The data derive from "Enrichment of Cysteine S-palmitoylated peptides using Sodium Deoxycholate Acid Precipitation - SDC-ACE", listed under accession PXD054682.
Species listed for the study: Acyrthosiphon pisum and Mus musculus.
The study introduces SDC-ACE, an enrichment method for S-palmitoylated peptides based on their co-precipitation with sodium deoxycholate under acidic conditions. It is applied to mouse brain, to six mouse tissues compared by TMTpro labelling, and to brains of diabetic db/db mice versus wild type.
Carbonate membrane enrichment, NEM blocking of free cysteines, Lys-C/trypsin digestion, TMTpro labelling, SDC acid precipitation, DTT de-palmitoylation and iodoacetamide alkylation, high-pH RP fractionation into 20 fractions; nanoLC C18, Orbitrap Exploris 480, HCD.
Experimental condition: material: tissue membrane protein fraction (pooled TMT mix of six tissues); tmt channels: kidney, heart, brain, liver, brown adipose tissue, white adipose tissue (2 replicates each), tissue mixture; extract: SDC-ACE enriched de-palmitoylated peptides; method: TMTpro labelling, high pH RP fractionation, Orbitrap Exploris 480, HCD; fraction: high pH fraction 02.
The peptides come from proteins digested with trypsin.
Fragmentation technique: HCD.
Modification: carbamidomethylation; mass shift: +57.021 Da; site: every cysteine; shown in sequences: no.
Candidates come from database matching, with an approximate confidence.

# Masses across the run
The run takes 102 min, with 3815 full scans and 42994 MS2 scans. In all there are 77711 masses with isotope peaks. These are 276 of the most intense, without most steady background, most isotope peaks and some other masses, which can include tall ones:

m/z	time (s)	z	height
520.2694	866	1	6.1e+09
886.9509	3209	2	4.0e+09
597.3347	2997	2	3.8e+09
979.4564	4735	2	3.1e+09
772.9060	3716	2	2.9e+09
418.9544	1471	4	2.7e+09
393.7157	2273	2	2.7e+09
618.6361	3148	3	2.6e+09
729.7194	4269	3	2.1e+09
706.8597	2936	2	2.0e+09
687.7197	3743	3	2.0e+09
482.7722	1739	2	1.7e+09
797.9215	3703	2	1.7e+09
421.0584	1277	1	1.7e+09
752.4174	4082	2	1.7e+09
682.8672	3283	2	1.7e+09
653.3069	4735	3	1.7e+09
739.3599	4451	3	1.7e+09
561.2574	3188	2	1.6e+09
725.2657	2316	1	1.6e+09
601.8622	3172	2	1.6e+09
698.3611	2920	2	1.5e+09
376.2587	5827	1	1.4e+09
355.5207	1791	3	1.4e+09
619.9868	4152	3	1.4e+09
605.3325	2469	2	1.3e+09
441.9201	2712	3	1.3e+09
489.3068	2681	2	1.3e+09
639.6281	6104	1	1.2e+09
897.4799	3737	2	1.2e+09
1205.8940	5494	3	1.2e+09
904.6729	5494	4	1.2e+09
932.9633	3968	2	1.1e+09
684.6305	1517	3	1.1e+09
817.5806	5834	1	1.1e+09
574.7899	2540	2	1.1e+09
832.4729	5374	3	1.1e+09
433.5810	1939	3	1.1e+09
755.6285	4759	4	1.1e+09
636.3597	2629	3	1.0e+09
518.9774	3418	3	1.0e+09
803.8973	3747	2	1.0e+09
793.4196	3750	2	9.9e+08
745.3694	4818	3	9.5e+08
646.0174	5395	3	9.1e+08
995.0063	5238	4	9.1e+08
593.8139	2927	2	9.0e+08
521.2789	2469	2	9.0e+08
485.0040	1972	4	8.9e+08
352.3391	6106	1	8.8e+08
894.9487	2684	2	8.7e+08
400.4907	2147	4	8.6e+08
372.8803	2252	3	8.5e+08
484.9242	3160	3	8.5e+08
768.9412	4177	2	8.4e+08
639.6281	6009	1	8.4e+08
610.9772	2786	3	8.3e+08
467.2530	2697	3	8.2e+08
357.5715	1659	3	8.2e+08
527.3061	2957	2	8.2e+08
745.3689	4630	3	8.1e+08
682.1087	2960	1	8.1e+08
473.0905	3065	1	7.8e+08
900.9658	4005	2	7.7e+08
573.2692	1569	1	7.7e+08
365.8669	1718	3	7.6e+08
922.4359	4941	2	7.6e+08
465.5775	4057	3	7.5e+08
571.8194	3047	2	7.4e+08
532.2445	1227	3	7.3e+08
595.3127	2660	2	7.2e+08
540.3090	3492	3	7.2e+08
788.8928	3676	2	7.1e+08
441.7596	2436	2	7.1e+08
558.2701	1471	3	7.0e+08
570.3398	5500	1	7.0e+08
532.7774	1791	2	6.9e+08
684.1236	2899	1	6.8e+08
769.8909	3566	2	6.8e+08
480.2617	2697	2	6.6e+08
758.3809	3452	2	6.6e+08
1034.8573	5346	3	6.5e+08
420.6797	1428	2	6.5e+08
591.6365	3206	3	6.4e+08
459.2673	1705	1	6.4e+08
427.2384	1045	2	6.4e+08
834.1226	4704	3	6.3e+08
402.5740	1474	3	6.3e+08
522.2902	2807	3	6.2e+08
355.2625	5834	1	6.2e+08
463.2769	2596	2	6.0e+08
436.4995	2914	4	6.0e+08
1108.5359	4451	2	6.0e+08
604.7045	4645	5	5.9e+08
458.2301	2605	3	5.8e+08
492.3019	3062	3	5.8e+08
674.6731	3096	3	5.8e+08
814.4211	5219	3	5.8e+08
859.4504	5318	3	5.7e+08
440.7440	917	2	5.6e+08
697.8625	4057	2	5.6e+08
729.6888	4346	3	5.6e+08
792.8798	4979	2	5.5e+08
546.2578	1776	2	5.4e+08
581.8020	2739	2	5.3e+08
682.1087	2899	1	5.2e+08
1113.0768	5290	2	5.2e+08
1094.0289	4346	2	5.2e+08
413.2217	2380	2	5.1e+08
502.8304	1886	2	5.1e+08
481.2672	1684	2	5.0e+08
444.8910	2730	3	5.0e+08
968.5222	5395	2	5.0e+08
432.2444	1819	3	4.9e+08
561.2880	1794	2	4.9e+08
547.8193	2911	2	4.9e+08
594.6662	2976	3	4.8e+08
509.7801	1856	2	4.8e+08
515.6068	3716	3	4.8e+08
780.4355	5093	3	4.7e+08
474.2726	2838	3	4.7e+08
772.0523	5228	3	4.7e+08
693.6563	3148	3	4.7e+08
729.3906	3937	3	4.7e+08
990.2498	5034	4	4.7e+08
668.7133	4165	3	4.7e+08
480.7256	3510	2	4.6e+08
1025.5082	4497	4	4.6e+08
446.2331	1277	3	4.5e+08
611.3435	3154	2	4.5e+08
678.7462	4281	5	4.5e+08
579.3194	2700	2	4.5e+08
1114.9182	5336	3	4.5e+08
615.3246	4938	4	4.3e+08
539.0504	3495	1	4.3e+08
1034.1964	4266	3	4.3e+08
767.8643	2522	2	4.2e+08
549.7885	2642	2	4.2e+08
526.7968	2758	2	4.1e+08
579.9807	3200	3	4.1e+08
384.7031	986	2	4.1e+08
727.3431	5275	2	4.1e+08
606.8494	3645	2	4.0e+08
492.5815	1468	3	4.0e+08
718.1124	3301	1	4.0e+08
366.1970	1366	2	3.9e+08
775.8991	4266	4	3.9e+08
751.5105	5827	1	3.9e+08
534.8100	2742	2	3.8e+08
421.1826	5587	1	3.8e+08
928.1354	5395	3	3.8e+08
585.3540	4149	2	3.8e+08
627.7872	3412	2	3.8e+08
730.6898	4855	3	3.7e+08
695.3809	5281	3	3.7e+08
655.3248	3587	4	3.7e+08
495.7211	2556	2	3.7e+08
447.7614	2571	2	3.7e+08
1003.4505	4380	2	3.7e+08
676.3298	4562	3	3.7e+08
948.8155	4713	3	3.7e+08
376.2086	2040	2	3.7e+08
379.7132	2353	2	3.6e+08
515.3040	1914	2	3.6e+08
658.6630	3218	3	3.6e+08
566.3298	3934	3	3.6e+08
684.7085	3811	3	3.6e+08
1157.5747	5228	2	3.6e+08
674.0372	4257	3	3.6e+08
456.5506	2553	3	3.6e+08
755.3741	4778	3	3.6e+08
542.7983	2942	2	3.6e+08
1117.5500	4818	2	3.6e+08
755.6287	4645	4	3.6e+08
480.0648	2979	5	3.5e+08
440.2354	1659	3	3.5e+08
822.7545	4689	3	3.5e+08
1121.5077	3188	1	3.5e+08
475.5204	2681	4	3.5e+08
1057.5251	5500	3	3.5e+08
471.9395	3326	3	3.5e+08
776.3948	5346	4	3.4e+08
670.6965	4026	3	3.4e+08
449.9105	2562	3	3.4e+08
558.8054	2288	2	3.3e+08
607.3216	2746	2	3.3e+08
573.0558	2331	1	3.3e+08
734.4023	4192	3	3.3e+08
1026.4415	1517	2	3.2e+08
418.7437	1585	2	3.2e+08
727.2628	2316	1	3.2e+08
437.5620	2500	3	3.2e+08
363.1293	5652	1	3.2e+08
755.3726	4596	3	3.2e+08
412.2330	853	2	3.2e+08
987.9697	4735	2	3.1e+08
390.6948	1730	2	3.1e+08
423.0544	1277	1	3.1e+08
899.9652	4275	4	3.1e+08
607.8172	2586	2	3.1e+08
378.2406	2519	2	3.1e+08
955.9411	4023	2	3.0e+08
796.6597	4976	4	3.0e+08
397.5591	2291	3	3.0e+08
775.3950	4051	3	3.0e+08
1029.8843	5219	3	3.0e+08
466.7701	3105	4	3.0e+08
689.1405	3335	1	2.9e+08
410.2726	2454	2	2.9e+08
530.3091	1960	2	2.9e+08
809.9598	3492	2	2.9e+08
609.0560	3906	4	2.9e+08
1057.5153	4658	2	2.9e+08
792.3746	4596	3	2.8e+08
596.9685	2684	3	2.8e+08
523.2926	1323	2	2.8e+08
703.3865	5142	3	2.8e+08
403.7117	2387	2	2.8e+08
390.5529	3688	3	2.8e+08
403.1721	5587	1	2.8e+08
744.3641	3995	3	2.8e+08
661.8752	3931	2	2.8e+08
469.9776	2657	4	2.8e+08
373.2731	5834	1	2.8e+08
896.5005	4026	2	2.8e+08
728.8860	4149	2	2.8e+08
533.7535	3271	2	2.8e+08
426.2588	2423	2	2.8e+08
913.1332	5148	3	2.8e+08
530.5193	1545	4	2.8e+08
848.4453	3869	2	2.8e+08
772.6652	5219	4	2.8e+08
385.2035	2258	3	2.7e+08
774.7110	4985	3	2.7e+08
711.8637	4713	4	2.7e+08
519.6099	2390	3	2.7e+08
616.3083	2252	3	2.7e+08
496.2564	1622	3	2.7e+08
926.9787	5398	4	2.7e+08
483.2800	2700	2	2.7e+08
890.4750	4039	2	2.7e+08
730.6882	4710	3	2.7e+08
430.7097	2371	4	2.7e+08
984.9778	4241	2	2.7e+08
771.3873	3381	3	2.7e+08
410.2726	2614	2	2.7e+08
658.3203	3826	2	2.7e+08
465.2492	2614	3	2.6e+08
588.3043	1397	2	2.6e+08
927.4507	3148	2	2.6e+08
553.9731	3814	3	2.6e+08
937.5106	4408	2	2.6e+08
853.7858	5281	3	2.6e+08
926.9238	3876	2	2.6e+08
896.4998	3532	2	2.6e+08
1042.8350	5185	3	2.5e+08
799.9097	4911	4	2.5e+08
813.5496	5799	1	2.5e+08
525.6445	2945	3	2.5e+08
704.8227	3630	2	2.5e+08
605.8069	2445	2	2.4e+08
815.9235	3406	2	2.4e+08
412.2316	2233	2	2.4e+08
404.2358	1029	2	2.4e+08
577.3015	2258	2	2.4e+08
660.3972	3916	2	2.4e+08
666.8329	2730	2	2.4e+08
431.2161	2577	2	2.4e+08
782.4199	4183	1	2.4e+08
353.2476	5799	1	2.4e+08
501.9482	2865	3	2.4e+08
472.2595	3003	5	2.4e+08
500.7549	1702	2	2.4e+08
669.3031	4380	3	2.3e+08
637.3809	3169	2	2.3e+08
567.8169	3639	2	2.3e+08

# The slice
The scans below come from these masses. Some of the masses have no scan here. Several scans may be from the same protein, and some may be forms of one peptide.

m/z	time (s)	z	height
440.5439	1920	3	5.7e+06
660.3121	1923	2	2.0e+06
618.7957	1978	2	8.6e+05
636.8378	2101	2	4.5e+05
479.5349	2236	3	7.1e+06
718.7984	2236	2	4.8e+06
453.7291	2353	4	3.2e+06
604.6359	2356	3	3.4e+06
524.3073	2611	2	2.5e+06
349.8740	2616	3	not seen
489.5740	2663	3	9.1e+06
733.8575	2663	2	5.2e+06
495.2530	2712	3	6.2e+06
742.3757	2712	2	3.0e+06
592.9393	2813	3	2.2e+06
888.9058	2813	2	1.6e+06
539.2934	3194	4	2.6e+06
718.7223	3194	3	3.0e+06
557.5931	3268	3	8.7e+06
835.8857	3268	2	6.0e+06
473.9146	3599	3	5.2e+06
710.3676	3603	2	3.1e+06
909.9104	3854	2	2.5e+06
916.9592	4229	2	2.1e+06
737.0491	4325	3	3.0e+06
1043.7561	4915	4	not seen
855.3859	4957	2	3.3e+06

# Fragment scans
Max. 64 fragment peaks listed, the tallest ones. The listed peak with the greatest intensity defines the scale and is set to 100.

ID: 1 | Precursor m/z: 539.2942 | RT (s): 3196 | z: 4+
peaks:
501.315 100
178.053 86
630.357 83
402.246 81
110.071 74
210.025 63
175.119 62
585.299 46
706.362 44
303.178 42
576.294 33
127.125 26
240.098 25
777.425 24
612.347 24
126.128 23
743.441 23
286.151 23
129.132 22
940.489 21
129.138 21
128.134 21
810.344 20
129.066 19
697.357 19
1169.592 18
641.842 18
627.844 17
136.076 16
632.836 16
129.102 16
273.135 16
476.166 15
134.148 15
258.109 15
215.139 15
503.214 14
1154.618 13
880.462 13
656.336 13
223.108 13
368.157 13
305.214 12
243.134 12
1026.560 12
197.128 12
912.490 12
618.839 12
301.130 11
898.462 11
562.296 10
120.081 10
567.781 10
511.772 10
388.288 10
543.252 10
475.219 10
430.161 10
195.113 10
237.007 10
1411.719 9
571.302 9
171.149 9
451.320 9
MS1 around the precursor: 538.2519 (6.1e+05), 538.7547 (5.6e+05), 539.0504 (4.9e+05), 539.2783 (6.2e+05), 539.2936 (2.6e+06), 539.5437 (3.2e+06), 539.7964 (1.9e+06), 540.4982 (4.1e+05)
Explained peaks: 501.315 is y4; 630.357 is y5; 402.246 is y3; 175.119 is y1; 585.299 is b9²⁺; 706.362 is b11²⁺; 303.178 is y2; 576.294 is b9-H2O²⁺; 240.098 is b2-H2O; 612.347 is y5-H2O; 743.441 is y6; 286.151 is y2-NH3; 697.357 is b11-H2O²⁺; 1169.592 is b9; 641.842 is b10²⁺; 632.836 is b10-H2O²⁺; 258.109 is b2; 215.139 is EI-CO internal; 368.157 is b3-H2O; 243.134 is EI internal; 511.772 is b8-H2O²⁺; 543.252 is RQEE internal; 1411.719 is b11
Assignment: EQQKIRQEEIEIEVVQR (confidence 0.99)
Protein: Flotillin-2 (Flot2, Q60634)

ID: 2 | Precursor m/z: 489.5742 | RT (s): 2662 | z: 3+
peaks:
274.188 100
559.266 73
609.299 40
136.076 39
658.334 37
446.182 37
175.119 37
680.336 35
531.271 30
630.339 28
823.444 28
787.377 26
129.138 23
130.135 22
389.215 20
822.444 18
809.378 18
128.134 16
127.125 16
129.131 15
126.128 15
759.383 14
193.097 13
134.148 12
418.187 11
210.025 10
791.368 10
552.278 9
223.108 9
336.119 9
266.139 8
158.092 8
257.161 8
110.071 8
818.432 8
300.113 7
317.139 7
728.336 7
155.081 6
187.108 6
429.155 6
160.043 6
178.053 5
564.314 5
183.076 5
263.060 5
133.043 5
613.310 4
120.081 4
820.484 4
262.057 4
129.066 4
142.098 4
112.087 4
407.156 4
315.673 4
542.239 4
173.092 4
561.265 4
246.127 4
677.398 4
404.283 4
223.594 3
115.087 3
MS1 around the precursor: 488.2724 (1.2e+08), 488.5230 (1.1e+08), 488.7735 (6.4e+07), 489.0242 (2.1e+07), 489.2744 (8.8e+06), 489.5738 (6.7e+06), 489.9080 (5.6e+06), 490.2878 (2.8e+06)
Explained peaks: 274.188 is y2; 559.266 is b4; 609.299 is y5; 136.076 is Imm-Y; 658.334 is b5; 446.182 is b3; 175.119 is y1; 680.336 is y6; 531.271 is a4; 630.339 is a5; 787.377 is b6; 389.215 is y3; 809.378 is y7; 759.383 is a6; 418.187 is a3; 791.368 is y7-H2O; 552.278 is y4; 336.119 is GYD internal; 158.092 is y1-NH3; 257.161 is y2-NH3; 300.113 is b2-NH3; 317.139 is b2; 429.155 is b3-NH3; 133.043 is a1; 129.066 is AG internal; 112.087 is Imm-R-NH3; 407.156 is AGYD internal; 542.239 is b4-NH3; 223.594 is b3²⁺
Assignment: CRELVEAGYDVR (confidence 0.99)
Protein: Palmitoyltransferase ZDHHC17 (Zdhhc17, Q80TN5)

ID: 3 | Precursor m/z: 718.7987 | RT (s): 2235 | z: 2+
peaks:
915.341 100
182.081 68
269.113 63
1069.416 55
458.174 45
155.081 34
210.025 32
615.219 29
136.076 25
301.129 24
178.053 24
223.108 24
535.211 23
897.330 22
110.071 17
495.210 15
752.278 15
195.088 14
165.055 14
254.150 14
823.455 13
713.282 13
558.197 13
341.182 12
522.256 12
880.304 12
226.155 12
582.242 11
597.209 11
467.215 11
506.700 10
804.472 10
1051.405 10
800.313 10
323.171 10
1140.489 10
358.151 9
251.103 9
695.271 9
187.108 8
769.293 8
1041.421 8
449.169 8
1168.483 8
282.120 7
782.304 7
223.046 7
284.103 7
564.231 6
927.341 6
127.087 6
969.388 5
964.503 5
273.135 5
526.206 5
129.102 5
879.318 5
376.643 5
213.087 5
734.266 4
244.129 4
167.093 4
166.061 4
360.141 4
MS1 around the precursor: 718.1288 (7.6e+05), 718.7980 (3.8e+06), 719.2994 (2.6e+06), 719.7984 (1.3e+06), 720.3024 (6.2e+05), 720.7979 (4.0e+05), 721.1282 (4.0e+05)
Explained peaks: 915.341 is b8; 182.081 is y1; 269.113 is y2; 1069.416 is b10; 458.174 is b8²⁺; 155.081 is PG internal; 136.076 is Imm-Y; 301.129 is b2; 535.211 is b10²⁺; 897.330 is b8-H2O; 110.071 is Imm-H; 495.210 is b4; 195.088 is HG internal; 254.150 is PGV internal; 713.282 is b6; 341.182 is PGVS internal; 522.256 is y5; 582.242 is b5; 467.215 is a4; 506.700 is b9²⁺; 1051.405 is b10-H2O; 800.313 is b7; 1140.489 is a11; 358.151 is b3; 251.103 is y2-H2O; 695.271 is b6-H2O; 187.108 is VS internal; 1041.421 is a10; 449.169 is b8-H2O²⁺; 1168.483 is b11; 282.120 is GHS internal; 782.304 is b7-H2O; 564.231 is b5-H2O; 127.087 is PG-CO internal; 273.135 is a2; 526.206 is b10-H2O²⁺; 213.087 is DP internal; 244.129 is GVS internal; 167.093 is HG-CO internal
Assignment: YHGHSMSDPGVSY (confidence 0.99)
Protein: Pyruvate dehydrogenase E1 component subunit alpha, somatic form, mitochondrial (Pdha1, P35486)

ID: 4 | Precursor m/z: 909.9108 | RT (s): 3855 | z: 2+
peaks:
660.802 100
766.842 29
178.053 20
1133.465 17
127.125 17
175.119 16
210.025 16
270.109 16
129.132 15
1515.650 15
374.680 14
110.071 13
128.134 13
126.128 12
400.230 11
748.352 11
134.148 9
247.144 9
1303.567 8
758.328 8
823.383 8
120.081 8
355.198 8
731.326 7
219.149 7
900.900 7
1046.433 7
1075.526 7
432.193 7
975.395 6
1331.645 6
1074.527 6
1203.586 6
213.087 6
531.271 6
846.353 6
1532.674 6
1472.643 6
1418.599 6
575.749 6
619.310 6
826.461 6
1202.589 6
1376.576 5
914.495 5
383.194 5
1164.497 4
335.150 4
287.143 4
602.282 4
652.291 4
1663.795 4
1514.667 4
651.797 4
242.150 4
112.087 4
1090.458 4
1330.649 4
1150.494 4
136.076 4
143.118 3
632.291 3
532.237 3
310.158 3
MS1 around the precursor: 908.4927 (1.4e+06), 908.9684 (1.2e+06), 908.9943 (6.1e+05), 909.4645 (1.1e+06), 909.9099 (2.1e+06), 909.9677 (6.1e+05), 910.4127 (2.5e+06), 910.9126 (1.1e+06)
Explained peaks: 660.802 is y11²⁺; 766.842 is y13²⁺; 1133.465 is y9-NH3; 175.119 is y1; 270.109 is PDG internal; 1515.650 is y13-NH3; 748.352 is y5; 1303.567 is y11-NH3; 758.328 is y13-NH3²⁺; 823.383 is y14²⁺; 731.326 is y5-NH3; 900.900 is prec-H2O²⁺; 1046.433 is y8-NH3; 975.395 is y7-NH3; 213.087 is PD internal; 846.353 is y6-NH3; 1532.674 is y13; 1418.599 is y12-NH3; 575.749 is y9²⁺; 619.310 is y4; 383.194 is LPDG internal; 335.150 is y2; 287.143 is b2; 602.282 is y4-NH3; 652.291 is y11-NH3²⁺; 1514.667 is y13-H2O; 651.797 is y11-H2O²⁺; 112.087 is Imm-R-NH3; 1150.494 is y9; 632.291 is y10²⁺; 532.237 is y8²⁺
Assignment: (+42.01)-MLPDGLSAEDEQRCR (confidence 0.99)
Protein: Mitochondrial coenzyme A diphosphatase NUDT8 (Nudt8, Q9CR24)

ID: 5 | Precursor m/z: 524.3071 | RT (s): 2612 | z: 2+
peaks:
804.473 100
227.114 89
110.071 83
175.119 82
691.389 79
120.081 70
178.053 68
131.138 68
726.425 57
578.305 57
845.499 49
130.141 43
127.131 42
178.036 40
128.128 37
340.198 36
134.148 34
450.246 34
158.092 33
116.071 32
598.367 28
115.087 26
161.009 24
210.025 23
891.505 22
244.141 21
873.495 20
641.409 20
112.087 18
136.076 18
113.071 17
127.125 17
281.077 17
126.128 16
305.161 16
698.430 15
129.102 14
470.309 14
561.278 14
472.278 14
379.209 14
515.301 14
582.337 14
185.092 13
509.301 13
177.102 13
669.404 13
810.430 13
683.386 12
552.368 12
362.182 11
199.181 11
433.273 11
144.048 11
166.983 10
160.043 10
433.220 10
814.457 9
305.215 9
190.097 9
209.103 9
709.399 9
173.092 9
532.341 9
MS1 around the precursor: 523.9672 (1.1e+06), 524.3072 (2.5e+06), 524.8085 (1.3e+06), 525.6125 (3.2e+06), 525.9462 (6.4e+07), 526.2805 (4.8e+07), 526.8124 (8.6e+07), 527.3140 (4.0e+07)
Explained peaks: 804.473 is y7; 227.114 is b2-NH3; 175.119 is y1; 691.389 is y6; 120.081 is Imm-F; 726.425 is b7; 578.305 is y5; 845.499 is a8; 340.198 is b3-NH3; 450.246 is y4; 158.092 is y1-NH3; 598.367 is b5; 244.141 is b2; 873.495 is b8; 641.409 is a6; 112.087 is Imm-R-NH3; 305.161 is y2-NH3; 698.430 is a7; 470.309 is b4; 561.278 is y5-NH3; 472.278 is y8-NH3²⁺; 379.209 is y3; 515.301 is prec-H2O²⁺; 669.404 is b6; 362.182 is y3-NH3; 433.220 is y4-NH3; 709.399 is b7-NH3
Assignment: SRLLQAGFR (confidence 0.99)
Protein: Aspartyl aminopeptidase (Dnpep, Q9Z2W0)

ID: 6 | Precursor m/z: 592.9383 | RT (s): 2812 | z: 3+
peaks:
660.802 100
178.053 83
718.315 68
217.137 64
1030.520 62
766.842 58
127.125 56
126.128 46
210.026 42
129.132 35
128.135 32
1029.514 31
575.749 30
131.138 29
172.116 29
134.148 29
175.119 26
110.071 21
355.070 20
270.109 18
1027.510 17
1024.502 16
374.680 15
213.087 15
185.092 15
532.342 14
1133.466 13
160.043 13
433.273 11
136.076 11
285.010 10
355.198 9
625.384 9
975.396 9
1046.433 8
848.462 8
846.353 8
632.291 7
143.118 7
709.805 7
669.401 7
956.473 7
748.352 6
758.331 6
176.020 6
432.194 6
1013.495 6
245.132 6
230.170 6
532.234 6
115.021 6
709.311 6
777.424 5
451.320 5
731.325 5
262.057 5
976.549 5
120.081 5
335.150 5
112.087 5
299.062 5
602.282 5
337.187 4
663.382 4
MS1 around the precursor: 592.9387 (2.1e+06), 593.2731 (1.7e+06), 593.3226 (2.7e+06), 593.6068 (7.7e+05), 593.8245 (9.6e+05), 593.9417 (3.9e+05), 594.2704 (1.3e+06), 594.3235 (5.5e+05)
Compared with scan 4, the neutral mass is about 42.01 Da lighter. Recurring here: scan 4's y1, y2, y5, y8²⁺, y9²⁺, y10²⁺, y11²⁺ and y13²⁺. Moved by the same mass: that scan's b2 to 245.132.
Explained peaks: 660.802 is y11²⁺; 718.315 is y12²⁺; 217.137 is a2; 766.842 is y13²⁺; 575.749 is y9²⁺; 175.119 is y1; 270.109 is PDG internal; 374.680 is y5²⁺; 1133.466 is y9-NH3; 975.396 is y7-NH3; 1046.433 is y8-NH3; 846.353 is y6-NH3; 632.291 is y10²⁺; 709.805 is y12-NH3²⁺; 748.352 is y5; 758.331 is y13-NH3²⁺; 432.194 is y6²⁺; 245.132 is b2; 532.234 is y8²⁺; 709.311 is y12-H2O²⁺; 731.325 is y5-NH3; 335.150 is y2; 112.087 is Imm-R-NH3; 602.282 is y4-NH3
Assignment: MLPDGLSAEDEQRCR (confidence 0.99)
Protein: Mitochondrial coenzyme A diphosphatase NUDT8 (Nudt8, Q9CR24)

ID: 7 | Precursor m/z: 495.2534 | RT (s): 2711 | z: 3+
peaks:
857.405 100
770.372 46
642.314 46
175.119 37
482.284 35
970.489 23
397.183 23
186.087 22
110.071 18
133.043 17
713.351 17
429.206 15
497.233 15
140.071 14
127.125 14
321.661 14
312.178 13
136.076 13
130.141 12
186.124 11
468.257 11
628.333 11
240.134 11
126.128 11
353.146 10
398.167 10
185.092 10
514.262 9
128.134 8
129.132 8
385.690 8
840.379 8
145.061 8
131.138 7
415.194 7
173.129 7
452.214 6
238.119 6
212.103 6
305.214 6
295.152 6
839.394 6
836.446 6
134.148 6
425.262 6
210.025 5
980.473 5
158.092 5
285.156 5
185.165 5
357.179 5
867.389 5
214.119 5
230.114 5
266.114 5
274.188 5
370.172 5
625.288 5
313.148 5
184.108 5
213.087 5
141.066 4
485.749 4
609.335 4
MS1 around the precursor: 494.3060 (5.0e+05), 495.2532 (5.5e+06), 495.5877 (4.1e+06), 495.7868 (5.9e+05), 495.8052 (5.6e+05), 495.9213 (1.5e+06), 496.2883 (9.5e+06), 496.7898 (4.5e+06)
Explained peaks: 857.405 is y8; 770.372 is y7; 642.314 is y5; 175.119 is y1; 482.284 is y4; 970.489 is y9; 397.183 is b4-H2O; 186.087 is AN internal; 110.071 is Imm-H; 133.043 is Imm-C(cam); 713.351 is y6; 429.206 is y8²⁺; 497.233 is b5-NH3; 321.661 is y5²⁺; 312.178 is y2; 186.124 is NV-CO internal; 398.167 is b4-NH3; 514.262 is b5; 385.690 is y7²⁺; 840.379 is y8-NH3; 145.061 is SG internal; 415.194 is b4; 212.103 is b2-H2O; 295.152 is y2-NH3; 839.394 is y8-H2O; 425.262 is y3; 158.092 is y1-NH3; 285.156 is ANV internal; 357.179 is y6²⁺; 214.119 is NV internal; 230.114 is b2; 625.288 is y5-NH3; 313.148 is y5-NH3²⁺; 213.087 is b2-NH3; 485.749 is y9²⁺; 609.335 is b6-H2O
Assignment: QTANVLSGACGLHR (confidence 0.99)
Protein: Acyl-coenzyme A synthetase ACSM2, mitochondrial (Acsm2, Q8K0L3)

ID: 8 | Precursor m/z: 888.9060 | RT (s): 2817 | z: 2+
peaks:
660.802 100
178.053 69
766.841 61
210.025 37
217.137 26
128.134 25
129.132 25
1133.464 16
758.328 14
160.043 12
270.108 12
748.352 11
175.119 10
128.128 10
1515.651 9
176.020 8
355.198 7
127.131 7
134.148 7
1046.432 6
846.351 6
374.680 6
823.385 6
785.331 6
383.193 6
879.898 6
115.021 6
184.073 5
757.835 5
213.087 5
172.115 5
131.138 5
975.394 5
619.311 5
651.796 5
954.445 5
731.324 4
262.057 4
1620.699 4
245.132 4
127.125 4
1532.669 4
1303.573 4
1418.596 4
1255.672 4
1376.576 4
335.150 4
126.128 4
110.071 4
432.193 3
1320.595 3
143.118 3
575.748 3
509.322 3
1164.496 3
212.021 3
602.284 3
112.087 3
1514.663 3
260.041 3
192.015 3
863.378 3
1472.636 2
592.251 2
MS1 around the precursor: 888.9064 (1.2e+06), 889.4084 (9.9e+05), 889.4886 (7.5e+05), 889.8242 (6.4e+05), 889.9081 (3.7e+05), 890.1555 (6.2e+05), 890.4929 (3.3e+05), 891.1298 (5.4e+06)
Same neutral mass as scan 6, at another charge and at about the same time. Shared peaks include that scan's b2, y1, y2, y5, y9²⁺, y11²⁺ and y13²⁺.
Explained peaks: 660.802 is y11²⁺; 766.841 is y13²⁺; 217.137 is a2; 1133.464 is y9-NH3; 758.328 is y13-NH3²⁺; 270.108 is PDG internal; 748.352 is y5; 175.119 is y1; 1515.651 is y13-NH3; 1046.432 is y8-NH3; 846.351 is y6-NH3; 823.385 is y14²⁺; 383.193 is LPDG internal; 879.898 is prec-H2O²⁺; 757.835 is y13-H2O²⁺; 213.087 is PD internal; 975.394 is y7-NH3; 619.311 is y4; 651.796 is y11-H2O²⁺; 731.324 is y5-NH3; 245.132 is b2; 1532.669 is y13; 1303.573 is y11-NH3; 1418.596 is y12-NH3; 335.150 is y2; 1320.595 is y11; 575.748 is y9²⁺; 602.284 is y4-NH3; 112.087 is Imm-R-NH3; 1514.663 is y13-H2O; 863.378 is y6
Assignment: MLPDGLSAEDEQRCR (confidence 0.99)
Protein: Mitochondrial coenzyme A diphosphatase NUDT8 (Nudt8, Q9CR24)

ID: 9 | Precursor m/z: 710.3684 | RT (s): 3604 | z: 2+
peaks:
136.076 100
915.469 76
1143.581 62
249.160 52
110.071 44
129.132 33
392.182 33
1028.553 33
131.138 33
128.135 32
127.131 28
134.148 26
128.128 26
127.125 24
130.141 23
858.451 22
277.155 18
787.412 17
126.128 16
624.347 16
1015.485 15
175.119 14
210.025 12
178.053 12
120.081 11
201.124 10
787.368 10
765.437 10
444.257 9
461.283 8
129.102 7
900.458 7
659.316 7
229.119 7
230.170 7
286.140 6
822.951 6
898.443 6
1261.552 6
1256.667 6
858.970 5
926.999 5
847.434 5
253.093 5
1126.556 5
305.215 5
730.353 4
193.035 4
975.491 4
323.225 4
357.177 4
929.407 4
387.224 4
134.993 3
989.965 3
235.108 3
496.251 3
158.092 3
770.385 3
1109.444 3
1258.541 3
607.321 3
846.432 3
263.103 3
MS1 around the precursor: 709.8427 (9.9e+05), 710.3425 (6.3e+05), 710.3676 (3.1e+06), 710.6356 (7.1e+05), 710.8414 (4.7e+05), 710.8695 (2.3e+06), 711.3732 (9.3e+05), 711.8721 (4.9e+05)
Explained peaks: 136.076 is Imm-Y; 915.469 is y8; 1143.581 is y10; 249.160 is a2; 392.182 is b3; 1028.553 is y9; 858.451 is y7; 277.155 is b2; 787.412 is y6; 624.347 is y5; 201.124 is LD-CO internal; 444.257 is y4-NH3; 461.283 is y4; 129.102 is y1-H2O; 229.119 is LD internal; 286.140 is DLG internal; 898.443 is y8-NH3; 1256.667 is y11; 1126.556 is y10-NH3; 357.177 is DLGA internal; 235.108 is AY internal; 770.385 is y6-NH3; 607.321 is y5-NH3
Assignment: YLDLGAYYSARK (confidence 0.99)
Protein: NADH dehydrogenase [ubiquinone] 1 beta subcomplex subunit 10 (Ndufb10, Q9DCS9)

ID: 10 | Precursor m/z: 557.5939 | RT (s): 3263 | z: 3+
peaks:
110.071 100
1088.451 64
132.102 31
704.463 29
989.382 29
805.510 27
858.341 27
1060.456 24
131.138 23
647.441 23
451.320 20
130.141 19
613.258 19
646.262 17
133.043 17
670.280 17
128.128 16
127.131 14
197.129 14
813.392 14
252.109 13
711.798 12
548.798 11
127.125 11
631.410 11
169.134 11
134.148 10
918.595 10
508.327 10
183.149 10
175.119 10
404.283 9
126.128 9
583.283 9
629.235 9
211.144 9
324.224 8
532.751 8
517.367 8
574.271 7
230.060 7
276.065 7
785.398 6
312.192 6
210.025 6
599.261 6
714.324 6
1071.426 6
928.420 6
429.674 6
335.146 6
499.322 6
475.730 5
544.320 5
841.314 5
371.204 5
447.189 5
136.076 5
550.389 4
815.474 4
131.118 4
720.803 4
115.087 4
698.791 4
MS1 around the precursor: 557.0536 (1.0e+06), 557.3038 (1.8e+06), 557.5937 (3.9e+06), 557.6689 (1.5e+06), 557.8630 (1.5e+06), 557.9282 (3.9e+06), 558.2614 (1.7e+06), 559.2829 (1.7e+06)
Explained peaks: 110.071 is Imm-H; 1088.451 is b9; 132.102 is y1; 989.382 is b8; 858.341 is b7; 1060.456 is a9; 613.258 is b10²⁺; 646.262 is b5; 133.043 is a1; 670.280 is b11²⁺; 252.109 is HN internal; 711.798 is b12-H2O²⁺; 629.235 is b5-NH3; 276.065 is b2; 1071.426 is b9-NH3; 429.674 is b7²⁺; 841.314 is b7-NH3; 371.204 is DVR internal; 720.803 is b12²⁺
Assignment: CDVRDPDMVHNTVL (confidence 0.99)
Protein: 2,4-dienoyl-CoA reductase [(3E)-enoyl-CoA-producing], mitochondrial (Decr1, Q9CQ62)

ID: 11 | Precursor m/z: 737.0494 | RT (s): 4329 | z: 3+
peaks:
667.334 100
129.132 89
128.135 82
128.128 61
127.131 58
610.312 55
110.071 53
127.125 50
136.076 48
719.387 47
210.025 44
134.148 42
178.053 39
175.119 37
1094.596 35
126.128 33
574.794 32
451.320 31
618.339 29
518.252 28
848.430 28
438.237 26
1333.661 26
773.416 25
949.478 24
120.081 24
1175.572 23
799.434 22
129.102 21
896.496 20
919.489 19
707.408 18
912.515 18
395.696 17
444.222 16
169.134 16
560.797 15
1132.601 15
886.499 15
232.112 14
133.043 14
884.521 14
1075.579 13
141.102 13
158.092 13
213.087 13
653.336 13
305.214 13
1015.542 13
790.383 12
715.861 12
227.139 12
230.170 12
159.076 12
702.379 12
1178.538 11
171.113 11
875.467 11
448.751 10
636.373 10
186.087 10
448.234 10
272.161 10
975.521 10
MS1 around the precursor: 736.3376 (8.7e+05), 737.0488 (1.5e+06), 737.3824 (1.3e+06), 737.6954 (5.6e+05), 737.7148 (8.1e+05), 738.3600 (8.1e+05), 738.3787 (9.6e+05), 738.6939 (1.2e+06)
Explained peaks: 136.076 is Imm-Y; 719.387 is y6; 175.119 is y1; 618.339 is y5; 848.430 is y7; 949.478 is y8; 799.434 is b7; 912.515 is b8; 1132.601 is b10; 133.043 is Imm-C(cam); 884.521 is a8; 1075.579 is b9; 158.092 is y1-NH3; 159.076 is b2; 448.234 is y3; 272.161 is b3
Assignment: TGLEIREIYGQTETGLICR (confidence 0.99)
Protein: Acyl-coenzyme A synthetase ACSM2, mitochondrial (Acsm2, Q8K0L3)

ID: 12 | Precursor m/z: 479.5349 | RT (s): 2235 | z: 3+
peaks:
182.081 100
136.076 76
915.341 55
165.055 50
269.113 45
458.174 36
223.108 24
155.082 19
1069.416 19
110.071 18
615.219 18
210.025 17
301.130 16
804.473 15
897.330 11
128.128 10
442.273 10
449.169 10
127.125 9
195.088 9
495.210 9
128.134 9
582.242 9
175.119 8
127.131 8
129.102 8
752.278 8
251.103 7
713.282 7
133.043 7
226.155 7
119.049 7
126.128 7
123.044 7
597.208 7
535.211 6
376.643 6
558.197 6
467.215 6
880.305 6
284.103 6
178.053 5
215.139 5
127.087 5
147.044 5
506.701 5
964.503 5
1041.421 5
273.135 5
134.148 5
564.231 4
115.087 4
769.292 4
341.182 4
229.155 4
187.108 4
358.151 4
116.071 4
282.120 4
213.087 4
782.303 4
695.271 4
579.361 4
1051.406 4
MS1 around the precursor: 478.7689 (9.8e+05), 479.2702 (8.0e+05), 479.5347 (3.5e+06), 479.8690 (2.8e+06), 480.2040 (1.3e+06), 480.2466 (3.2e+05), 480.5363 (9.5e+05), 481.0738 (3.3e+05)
The same neutral mass as scan 3, at another charge and at about the same time. Recurring here: scan 3's b6, b8, b8²⁺, b9²⁺, b10, b10²⁺, y1 and y2.
Explained peaks: 182.081 is y1; 136.076 is Imm-Y; 915.341 is b8; 269.113 is y2; 458.174 is b8²⁺; 155.082 is PG internal; 1069.416 is b10; 110.071 is Imm-H; 301.130 is b2; 897.330 is b8-H2O; 449.169 is b8-H2O²⁺; 195.088 is HG internal; 495.210 is b4; 582.242 is b5; 251.103 is y2-H2O; 713.282 is b6; 535.211 is b10²⁺; 467.215 is a4; 127.087 is PG-CO internal; 506.701 is b9²⁺; 1041.421 is a10; 273.135 is a2; 564.231 is b5-H2O; 341.182 is PGVS internal; 187.108 is VS internal; 358.151 is b3; 282.120 is GHS internal; 213.087 is DP internal; 782.303 is b7-H2O; 695.271 is b6-H2O; 1051.406 is b10-H2O
Assignment: YHGHSMSDPGVSY (confidence 0.99)
Protein: Pyruvate dehydrogenase E1 component subunit alpha, somatic form, mitochondrial (Pdha1, P35486)

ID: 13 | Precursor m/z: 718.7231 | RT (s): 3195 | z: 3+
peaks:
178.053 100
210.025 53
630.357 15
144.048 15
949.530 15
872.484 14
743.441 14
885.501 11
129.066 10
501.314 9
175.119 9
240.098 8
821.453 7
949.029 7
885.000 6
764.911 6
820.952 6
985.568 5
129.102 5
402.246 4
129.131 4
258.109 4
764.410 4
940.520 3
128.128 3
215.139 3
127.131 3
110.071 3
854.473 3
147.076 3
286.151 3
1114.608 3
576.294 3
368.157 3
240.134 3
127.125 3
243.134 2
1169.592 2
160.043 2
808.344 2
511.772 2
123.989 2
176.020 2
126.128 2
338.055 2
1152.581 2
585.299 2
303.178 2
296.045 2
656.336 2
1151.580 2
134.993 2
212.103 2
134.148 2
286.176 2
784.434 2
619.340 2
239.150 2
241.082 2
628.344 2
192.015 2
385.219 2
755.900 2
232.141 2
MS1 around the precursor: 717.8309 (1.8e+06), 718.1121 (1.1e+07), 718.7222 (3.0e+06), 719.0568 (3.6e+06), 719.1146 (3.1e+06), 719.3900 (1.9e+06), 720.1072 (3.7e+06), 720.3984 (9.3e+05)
Same neutral mass as scan 1, in a different charge state and at about the same time. Recurring here: that scan's b9, b9²⁺, y1, y2, y3, y4, y5 and y6.
Explained peaks: 630.357 is y5; 949.530 is y15²⁺+i; 872.484 is y7; 743.441 is y6; 885.501 is y14²⁺+i; 501.314 is y4; 175.119 is y1; 240.098 is b2-H2O; 821.453 is y13²⁺+i; 949.029 is y15²⁺; 885.000 is y14²⁺; 764.911 is y12²⁺+i; 820.952 is y13²⁺; 985.568 is y8; 402.246 is y3; 258.109 is b2; 764.410 is y12²⁺; 940.520 is y15-NH3²⁺; 854.473 is y7-H2O; 286.151 is y2-NH3; 1114.608 is y9; 576.294 is b9-H2O²⁺; 368.157 is b3-H2O; 1169.592 is b9; 511.772 is b8-H2O²⁺; 1152.581 is b9-H2O+i; 585.299 is b9²⁺; 303.178 is y2; 1151.580 is b9-H2O; 241.082 is b2-NH3; 385.219 is y3-NH3; 755.900 is y12-NH3²⁺
Assignment: EQQKIRQEEIEIEVVQR (confidence 0.99)
Protein: Flotillin-2 (Flot2, Q60634)

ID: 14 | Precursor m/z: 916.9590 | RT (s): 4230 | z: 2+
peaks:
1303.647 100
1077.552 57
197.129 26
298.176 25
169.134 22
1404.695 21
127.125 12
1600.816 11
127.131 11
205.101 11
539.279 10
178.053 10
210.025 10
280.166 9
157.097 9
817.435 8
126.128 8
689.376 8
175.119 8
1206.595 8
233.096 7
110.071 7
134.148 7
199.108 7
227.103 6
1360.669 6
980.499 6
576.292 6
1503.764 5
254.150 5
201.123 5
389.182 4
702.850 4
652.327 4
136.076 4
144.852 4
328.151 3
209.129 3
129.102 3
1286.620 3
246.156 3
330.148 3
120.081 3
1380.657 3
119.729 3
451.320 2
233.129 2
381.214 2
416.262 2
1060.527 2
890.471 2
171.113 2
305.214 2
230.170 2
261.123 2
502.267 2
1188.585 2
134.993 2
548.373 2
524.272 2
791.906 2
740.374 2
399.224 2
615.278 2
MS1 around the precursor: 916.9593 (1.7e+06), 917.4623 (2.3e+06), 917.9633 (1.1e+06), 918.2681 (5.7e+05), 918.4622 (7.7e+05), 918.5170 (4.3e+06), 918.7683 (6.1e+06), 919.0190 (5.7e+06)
Explained peaks: 1303.647 is y11; 1077.552 is y9; 197.129 is PV internal; 298.176 is PVT internal; 169.134 is PV-CO internal; 1404.695 is y12; 1600.816 is y14; 205.101 is a2; 539.279 is y9²⁺; 280.166 is PVT-H2O internal; 817.435 is y7; 689.376 is y6; 175.119 is y1; 1206.595 is y10; 233.096 is b2; 199.108 is TP internal; 227.103 is PE internal; 980.499 is y8; 576.292 is y5; 1503.764 is y13; 201.123 is VT internal; 389.182 is PYQ internal; 702.850 is y12²⁺; 652.327 is y11²⁺; 136.076 is Imm-Y; 328.151 is TPE internal; 1286.620 is y11-NH3; 246.156 is y2; 330.148 is b3; 233.129 is PY-CO internal; 416.262 is y4; 1060.527 is y9-NH3; 171.113 is AV internal; 261.123 is PY internal; 502.267 is PYQL internal; 1188.585 is y10-H2O; 524.272 is PVTPE internal; 791.906 is y14-H2O²⁺; 615.278 is PEPYQ internal
Assignment: TMPVTPEPYQLCAVAR (confidence 0.99)
Protein: Cytochrome P450 2D26 (Cyp2d26, Q8CIM7)

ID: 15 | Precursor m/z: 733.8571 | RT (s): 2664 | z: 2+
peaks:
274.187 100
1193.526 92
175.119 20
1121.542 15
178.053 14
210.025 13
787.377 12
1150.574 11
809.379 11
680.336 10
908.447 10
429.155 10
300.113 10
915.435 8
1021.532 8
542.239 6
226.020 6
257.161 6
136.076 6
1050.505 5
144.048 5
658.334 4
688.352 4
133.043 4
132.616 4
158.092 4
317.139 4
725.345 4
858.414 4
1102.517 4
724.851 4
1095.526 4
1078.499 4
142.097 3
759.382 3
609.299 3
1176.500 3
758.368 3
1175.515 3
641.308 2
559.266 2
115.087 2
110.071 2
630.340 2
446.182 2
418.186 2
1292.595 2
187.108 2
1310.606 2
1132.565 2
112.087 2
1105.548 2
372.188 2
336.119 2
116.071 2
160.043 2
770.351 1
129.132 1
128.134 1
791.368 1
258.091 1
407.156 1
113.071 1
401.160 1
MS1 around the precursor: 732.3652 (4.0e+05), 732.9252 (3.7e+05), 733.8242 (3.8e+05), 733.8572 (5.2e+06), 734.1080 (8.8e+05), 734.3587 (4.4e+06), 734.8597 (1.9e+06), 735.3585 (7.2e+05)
The same neutral mass as scan 2, at another charge and at about the same time. Recurring here: that scan's b4, b5, b6, y1, y2, y5, y6 and y7.
Explained peaks: 274.187 is y2; 1193.526 is b10; 175.119 is y1; 787.377 is b6; 1150.574 is y10; 809.379 is y7; 680.336 is y6; 908.447 is y8; 429.155 is b3-NH3; 300.113 is b2-NH3; 915.435 is b8; 1021.532 is y9; 542.239 is b4-NH3; 257.161 is y2-NH3; 136.076 is Imm-Y; 1050.505 is a9; 658.334 is b5; 133.043 is a1; 158.092 is y1-NH3; 317.139 is b2; 725.345 is prec-NH3²⁺; 858.414 is b7; 724.851 is prec-H2O²⁺; 1078.499 is b9; 759.382 is a6; 609.299 is y5; 1176.500 is b10-NH3; 1175.515 is b10-H2O; 641.308 is b5-NH3; 559.266 is b4; 630.340 is a5; 446.182 is b3; 418.186 is a3; 1292.595 is b11; 1132.565 is y10-H2O; 112.087 is Imm-R-NH3; 372.188 is y3-NH3; 336.119 is GYD internal; 770.351 is b6-NH3; 791.368 is y7-H2O; 407.156 is AGYD internal
Assignment: CRELVEAGYDVR (confidence 0.99)
Protein: Palmitoyltransferase ZDHHC17 (Zdhhc17, Q80TN5)

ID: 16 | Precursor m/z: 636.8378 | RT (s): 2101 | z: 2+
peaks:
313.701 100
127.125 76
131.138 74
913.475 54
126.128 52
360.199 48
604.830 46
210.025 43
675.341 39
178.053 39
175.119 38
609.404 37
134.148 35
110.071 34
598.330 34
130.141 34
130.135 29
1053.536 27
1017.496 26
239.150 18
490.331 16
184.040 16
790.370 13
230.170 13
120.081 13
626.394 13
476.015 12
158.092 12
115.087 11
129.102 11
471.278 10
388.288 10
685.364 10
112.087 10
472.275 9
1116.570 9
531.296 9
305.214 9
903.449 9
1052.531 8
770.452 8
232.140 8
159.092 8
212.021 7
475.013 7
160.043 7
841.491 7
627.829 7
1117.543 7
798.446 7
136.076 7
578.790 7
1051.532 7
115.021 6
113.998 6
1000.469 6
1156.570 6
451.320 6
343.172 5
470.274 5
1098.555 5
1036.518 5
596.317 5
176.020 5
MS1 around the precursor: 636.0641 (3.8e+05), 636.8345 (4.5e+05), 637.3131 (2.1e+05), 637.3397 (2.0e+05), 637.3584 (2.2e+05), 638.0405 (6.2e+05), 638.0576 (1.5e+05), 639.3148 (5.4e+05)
Explained peaks: 913.475 is b8; 360.199 is y3; 675.341 is y6; 175.119 is y1; 598.330 is b5; 1017.496 is y9; 239.150 is b2-NH3; 790.370 is y7; 158.092 is y1-NH3; 685.364 is b6; 112.087 is Imm-R-NH3; 903.449 is y8; 770.452 is a7; 232.140 is y2; 627.829 is prec-H2O²⁺; 798.446 is b7; 578.790 is y10-NH3²⁺; 1000.469 is y9-NH3; 1156.570 is y10-NH3; 343.172 is y3-NH3; 1098.555 is b10
Assignment: VRNLDSLDQGR (confidence 0.99)
Protein: N-acetylglutamate synthase, mitochondrial (Nags, Q8R4H7)

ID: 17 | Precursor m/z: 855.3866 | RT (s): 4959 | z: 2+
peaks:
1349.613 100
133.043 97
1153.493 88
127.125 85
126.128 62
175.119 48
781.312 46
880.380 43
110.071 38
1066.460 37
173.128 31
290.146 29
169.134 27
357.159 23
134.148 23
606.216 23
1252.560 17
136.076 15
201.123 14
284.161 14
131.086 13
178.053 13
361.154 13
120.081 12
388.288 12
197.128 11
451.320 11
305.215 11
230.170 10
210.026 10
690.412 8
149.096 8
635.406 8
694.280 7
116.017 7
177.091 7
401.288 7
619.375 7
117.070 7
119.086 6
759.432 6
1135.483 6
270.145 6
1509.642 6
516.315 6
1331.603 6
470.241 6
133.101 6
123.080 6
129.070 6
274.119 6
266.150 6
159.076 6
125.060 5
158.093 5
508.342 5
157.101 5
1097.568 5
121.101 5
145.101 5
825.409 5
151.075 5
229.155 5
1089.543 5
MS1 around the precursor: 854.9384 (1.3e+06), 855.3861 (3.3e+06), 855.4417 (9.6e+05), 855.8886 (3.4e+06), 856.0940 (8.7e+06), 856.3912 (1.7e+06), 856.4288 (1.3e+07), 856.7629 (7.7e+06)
Explained peaks: 1349.613 is y11; 133.043 is Imm-C(cam); 1153.493 is y9; 175.119 is y1; 781.312 is y6; 880.380 is y7; 1066.460 is y8; 173.128 is a2; 290.146 is y2; 169.134 is PV-CO internal; 357.159 is CPV internal; 606.216 is y4-NH3; 1252.560 is y10; 201.123 is b2; 284.161 is PVS internal; 361.154 is b3; 197.128 is PV internal; 694.280 is y5; 1135.483 is y9-H2O; 1509.642 is y12; 1331.603 is y11-H2O; 470.241 is LCPV internal; 274.119 is SW internal; 266.150 is PVS-H2O internal; 159.076 is SA internal; 158.093 is y1-NH3
Assignment: SLCPVSWVSAW(+31.99)DDR (confidence 0.85)
Protein: Cytochrome c oxidase subunit 6B1 (Cox6b1, P56391)

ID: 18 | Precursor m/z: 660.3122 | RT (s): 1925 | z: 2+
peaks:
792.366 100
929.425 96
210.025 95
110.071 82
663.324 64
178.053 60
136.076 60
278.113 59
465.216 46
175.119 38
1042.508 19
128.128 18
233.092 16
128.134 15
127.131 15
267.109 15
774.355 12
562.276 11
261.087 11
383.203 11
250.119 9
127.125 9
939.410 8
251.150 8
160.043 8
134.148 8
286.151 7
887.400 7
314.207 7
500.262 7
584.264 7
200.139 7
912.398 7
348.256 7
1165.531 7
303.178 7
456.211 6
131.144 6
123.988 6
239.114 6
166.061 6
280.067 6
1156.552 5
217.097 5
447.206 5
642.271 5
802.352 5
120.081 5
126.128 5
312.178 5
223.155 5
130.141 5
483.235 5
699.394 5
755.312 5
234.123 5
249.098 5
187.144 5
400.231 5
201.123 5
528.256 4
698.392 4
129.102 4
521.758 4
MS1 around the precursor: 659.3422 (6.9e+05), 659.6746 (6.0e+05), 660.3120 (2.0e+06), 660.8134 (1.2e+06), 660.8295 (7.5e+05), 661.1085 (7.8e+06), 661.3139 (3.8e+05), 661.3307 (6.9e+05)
Explained peaks: 792.366 is y6; 929.425 is y7; 110.071 is Imm-H; 663.324 is y5; 136.076 is Imm-Y; 278.113 is b2; 465.216 is y7²⁺; 175.119 is y1; 1042.508 is y8; 267.109 is HE internal; 774.355 is y6-H2O; 562.276 is y4; 261.087 is b2-NH3; 250.119 is a2; 251.150 is IH internal; 286.151 is y2-NH3; 500.262 is a4; 912.398 is y7-NH3; 303.178 is y2; 456.211 is y7-H2O²⁺; 239.114 is HE-CO internal; 1156.552 is y9; 223.155 is IH-CO internal; 249.098 is HE-H2O internal; 528.256 is b4; 521.758 is y8²⁺
Assignment: YNIHETCVQR (confidence 0.99)
Protein: Expressed sequence AI182371 (AI182371, A2AS37)

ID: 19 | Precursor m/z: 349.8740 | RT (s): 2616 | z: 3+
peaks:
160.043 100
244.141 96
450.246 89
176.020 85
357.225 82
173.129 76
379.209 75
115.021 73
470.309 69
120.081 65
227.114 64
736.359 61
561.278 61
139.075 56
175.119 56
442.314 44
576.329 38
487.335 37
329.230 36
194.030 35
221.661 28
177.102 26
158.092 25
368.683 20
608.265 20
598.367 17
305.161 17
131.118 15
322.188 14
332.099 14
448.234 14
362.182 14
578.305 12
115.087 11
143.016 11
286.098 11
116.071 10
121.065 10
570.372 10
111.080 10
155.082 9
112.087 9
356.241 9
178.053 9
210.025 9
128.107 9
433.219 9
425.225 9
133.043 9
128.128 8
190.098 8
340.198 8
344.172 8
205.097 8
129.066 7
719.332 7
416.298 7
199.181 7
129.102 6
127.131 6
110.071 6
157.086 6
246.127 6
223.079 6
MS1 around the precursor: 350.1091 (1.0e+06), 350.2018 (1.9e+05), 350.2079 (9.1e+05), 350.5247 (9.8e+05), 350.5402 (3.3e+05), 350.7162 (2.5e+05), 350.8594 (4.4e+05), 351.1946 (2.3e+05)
The same neutral mass as scan 5, at another charge and at about the same time. The peaks in common include scan 5's b2, b4, b5, y1, y3, y4 and y5.
Explained peaks: 244.141 is b2; 450.246 is y4; 357.225 is b3; 379.209 is y3; 470.309 is b4; 120.081 is Imm-F; 227.114 is b2-NH3; 561.278 is y5-NH3; 175.119 is y1; 442.314 is a4; 329.230 is a3; 177.102 is GF-CO internal; 158.092 is y1-NH3; 598.367 is b5; 305.161 is y2-NH3; 322.188 is y2; 362.182 is y3-NH3; 578.305 is y5; 570.372 is a5; 112.087 is Imm-R-NH3; 433.219 is y4-NH3; 340.198 is b3-NH3; 205.097 is GF internal; 129.066 is AG internal
Assignment: SRLLQAGFR (confidence 0.99)
Protein: Aspartyl aminopeptidase (Dnpep, Q9Z2W0)

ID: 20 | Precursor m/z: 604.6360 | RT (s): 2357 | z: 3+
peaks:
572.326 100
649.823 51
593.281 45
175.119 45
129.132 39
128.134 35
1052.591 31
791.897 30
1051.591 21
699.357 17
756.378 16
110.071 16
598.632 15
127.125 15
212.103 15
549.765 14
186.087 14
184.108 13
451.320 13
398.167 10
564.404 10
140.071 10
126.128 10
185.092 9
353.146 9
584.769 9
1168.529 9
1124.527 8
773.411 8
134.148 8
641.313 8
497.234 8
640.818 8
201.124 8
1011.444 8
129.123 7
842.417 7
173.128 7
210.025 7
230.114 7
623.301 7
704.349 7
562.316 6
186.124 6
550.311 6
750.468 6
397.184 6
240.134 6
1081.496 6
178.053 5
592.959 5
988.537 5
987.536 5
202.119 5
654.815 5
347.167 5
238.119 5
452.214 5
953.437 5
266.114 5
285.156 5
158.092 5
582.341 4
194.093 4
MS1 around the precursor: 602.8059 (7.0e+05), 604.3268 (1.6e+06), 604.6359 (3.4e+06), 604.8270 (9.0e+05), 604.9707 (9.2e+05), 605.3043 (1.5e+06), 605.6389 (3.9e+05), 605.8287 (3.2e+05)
Relative to scan 7, this peptide measures about 328.15 Da heavier. Recurring here: scan 7's b2 and y1. Shifted by that mass, divided by the ion's charge: scan 7's y7²⁺ to 549.765 (y10²⁺ here), y8²⁺ to 593.281 (y11²⁺ here), y9²⁺ to 649.823 (y12²⁺ here).
Explained peaks: 649.823 is y12²⁺; 593.281 is y11²⁺; 175.119 is y1; 791.897 is y15²⁺; 699.357 is y13²⁺; 756.378 is y14²⁺; 110.071 is Imm-H; 598.632 is prec-H2O³⁺; 212.103 is b2-H2O; 549.765 is y10²⁺; 186.087 is AN internal; 398.167 is b4-NH3; 584.769 is y11-NH3²⁺; 1168.529 is y11-NH3; 641.313 is y12-NH3²⁺; 497.234 is b5-NH3; 640.818 is y12-H2O²⁺; 201.124 is LS internal; 842.417 is y16²⁺; 173.128 is LS-CO internal; 230.114 is b2; 623.301 is y5-NH3; 397.184 is b4-H2O; 1081.496 is y10-NH3; 202.119 is a2; 347.167 is y3; 953.437 is y8-NH3; 285.156 is ANV internal; 158.092 is y1-NH3
Assignment: QTANVLSGACGLHRGDR (confidence 0.99)
Protein: Acyl-coenzyme A synthetase ACSM2, mitochondrial (Acsm2, Q8K0L3)

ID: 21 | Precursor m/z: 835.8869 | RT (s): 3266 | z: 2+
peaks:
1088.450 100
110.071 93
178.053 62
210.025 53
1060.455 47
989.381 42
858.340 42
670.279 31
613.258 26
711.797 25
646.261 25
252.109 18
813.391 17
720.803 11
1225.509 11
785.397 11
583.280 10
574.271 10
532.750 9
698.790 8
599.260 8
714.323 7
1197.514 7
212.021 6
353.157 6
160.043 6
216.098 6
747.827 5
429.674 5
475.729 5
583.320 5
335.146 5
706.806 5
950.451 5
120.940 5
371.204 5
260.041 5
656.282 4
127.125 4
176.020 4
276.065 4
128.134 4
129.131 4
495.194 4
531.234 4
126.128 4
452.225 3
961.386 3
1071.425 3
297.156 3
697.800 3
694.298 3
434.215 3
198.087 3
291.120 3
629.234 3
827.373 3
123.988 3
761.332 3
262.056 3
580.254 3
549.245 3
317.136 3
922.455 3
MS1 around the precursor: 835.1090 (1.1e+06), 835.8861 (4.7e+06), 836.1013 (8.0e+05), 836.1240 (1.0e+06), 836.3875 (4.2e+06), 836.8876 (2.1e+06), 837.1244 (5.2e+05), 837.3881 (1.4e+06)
Same neutral mass as scan 10, in a different charge state and at about the same time. Recurring here: scan 10's b5, b7, b7²⁺, b8, b9, b10²⁺, b11²⁺ and b12²⁺.
Explained peaks: 1088.450 is b9; 110.071 is Imm-H; 1060.455 is a9; 989.381 is b8; 858.340 is b7; 670.279 is b11²⁺; 613.258 is b10²⁺; 711.797 is b12-H2O²⁺; 646.261 is b5; 252.109 is HN internal; 720.803 is b12²⁺; 1225.509 is b10; 1197.514 is a10; 353.157 is HNT internal; 216.098 is NT internal; 429.674 is b7²⁺; 583.320 is y5; 335.146 is HNT-H2O internal; 371.204 is DVR internal; 276.065 is b2; 495.194 is b8²⁺; 531.234 is b4; 452.225 is VHNT internal; 961.386 is a8; 1071.425 is b9-NH3; 694.298 is PDMVHN internal; 198.087 is NT-H2O internal; 629.234 is b5-NH3; 827.373 is prec-NH3²⁺; 761.332 is b13-H2O²⁺; 580.254 is PDMVH internal
Assignment: CDVRDPDMVHNTVL (confidence 0.99)
Protein: 2,4-dienoyl-CoA reductase [(3E)-enoyl-CoA-producing], mitochondrial (Decr1, Q9CQ62)

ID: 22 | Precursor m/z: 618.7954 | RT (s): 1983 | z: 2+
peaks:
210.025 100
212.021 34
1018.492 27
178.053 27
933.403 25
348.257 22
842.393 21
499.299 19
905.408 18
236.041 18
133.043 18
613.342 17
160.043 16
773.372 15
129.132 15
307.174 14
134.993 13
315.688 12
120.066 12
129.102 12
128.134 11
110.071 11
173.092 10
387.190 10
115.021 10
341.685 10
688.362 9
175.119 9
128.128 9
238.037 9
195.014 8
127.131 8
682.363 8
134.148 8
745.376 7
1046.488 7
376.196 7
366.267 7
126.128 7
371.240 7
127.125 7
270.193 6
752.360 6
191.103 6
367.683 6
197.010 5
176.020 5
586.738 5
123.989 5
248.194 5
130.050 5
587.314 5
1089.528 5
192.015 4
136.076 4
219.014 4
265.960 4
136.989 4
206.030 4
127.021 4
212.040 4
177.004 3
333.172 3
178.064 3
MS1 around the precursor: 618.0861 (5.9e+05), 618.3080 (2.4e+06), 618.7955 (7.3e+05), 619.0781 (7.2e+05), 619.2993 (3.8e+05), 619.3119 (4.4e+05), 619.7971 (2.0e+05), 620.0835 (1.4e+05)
Explained peaks: 1018.492 is a8; 933.403 is b7; 499.299 is b4; 905.408 is a7; 133.043 is Imm-C(cam); 613.342 is b5; 773.372 is b6; 307.174 is b5²⁺; 120.066 is y1; 173.092 is y2-H2O; 387.190 is b6²⁺; 745.376 is a6; 1046.488 is b8; 371.240 is b3; 270.193 is b2; 191.103 is y2
Assignment: RITQNCCLAT (confidence 0.99)
Protein: Rho-related GTP-binding protein RhoD (Rhod, P97348)

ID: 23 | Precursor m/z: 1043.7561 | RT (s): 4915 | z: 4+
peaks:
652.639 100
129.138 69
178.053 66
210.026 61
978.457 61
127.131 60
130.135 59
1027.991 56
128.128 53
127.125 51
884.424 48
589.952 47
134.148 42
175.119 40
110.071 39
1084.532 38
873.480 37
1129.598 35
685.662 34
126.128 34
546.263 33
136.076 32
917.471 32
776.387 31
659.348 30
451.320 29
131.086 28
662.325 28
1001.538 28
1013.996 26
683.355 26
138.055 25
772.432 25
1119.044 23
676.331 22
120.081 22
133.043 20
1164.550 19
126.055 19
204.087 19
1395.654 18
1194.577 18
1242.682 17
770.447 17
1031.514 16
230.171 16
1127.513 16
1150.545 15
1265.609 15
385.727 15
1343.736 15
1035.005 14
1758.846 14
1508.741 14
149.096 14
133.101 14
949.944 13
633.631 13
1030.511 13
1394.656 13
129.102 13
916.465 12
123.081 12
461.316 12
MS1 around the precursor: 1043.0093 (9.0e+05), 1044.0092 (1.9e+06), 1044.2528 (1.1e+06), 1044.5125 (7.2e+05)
Explained peaks: none
Assignment: none found

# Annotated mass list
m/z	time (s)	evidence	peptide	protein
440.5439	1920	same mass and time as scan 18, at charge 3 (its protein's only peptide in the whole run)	YNIHETCVQR	Expressed sequence AI182371 (A2AS37) (rests on one peptide)
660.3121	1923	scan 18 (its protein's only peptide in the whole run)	YNIHETCVQR	Expressed sequence AI182371 (A2AS37) (rests on one peptide)
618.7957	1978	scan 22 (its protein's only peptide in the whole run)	RITQNCCLAT	Rhod (rests on one peptide)
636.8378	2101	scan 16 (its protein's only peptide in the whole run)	VRNLDSLDQGR	Nags (rests on one peptide)
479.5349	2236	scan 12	YHGHSMSDPGVSY	Pdha1
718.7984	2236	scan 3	YHGHSMSDPGVSY	Pdha1
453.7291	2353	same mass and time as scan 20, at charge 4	QTANVLSGACGLHRGDR	Acsm2
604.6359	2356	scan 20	QTANVLSGACGLHRGDR	Acsm2
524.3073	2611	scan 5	SRLLQAGFR	Dnpep
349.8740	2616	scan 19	SRLLQAGFR	Dnpep
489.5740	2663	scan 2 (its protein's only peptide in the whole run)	CRELVEAGYDVR	Zdhhc17 (rests on one peptide)
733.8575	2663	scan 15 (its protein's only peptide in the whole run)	CRELVEAGYDVR	Zdhhc17 (rests on one peptide)
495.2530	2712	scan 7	QTANVLSGACGLHR	Acsm2
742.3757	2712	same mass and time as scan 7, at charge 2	QTANVLSGACGLHR	Acsm2
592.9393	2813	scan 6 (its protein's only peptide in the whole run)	MLPDGLSAEDEQRCR	Nudt8 (rests on one peptide)
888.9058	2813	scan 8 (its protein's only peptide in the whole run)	MLPDGLSAEDEQRCR	Nudt8 (rests on one peptide)
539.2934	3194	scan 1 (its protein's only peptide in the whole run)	EQQKIRQEEIEIEVVQR	Flot2 (rests on one peptide)
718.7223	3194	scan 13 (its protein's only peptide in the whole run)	EQQKIRQEEIEIEVVQR	Flot2 (rests on one peptide)
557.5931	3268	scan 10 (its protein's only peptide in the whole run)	CDVRDPDMVHNTVL	Decr1 (rests on one peptide)
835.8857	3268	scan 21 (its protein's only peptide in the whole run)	CDVRDPDMVHNTVL	Decr1 (rests on one peptide)
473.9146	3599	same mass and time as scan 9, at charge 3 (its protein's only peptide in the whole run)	YLDLGAYYSARK	Ndufb10 (rests on one peptide)
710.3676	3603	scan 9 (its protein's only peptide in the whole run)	YLDLGAYYSARK	Ndufb10 (rests on one peptide)
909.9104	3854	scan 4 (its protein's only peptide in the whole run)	(+42.01)-MLPDGLSAEDEQRCR	Nudt8 (rests on one peptide)
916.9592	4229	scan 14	TMPVTPEPYQLCAVAR	Cyp2d26
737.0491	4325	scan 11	TGLEIREIYGQTETGLICR	Acsm2
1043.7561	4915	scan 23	unlabelled	-
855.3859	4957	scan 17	SLCPVSWVSAW(+31.99)DDR	Cox6b1

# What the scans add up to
- Scans 7, 11 and 20: 3 peptides of Acyl-coenzyme A synthetase ACSM2, mitochondrial (Acsm2, Q8K0L3). These scans cover residues 92-108 and 354-372 of its 575 residues.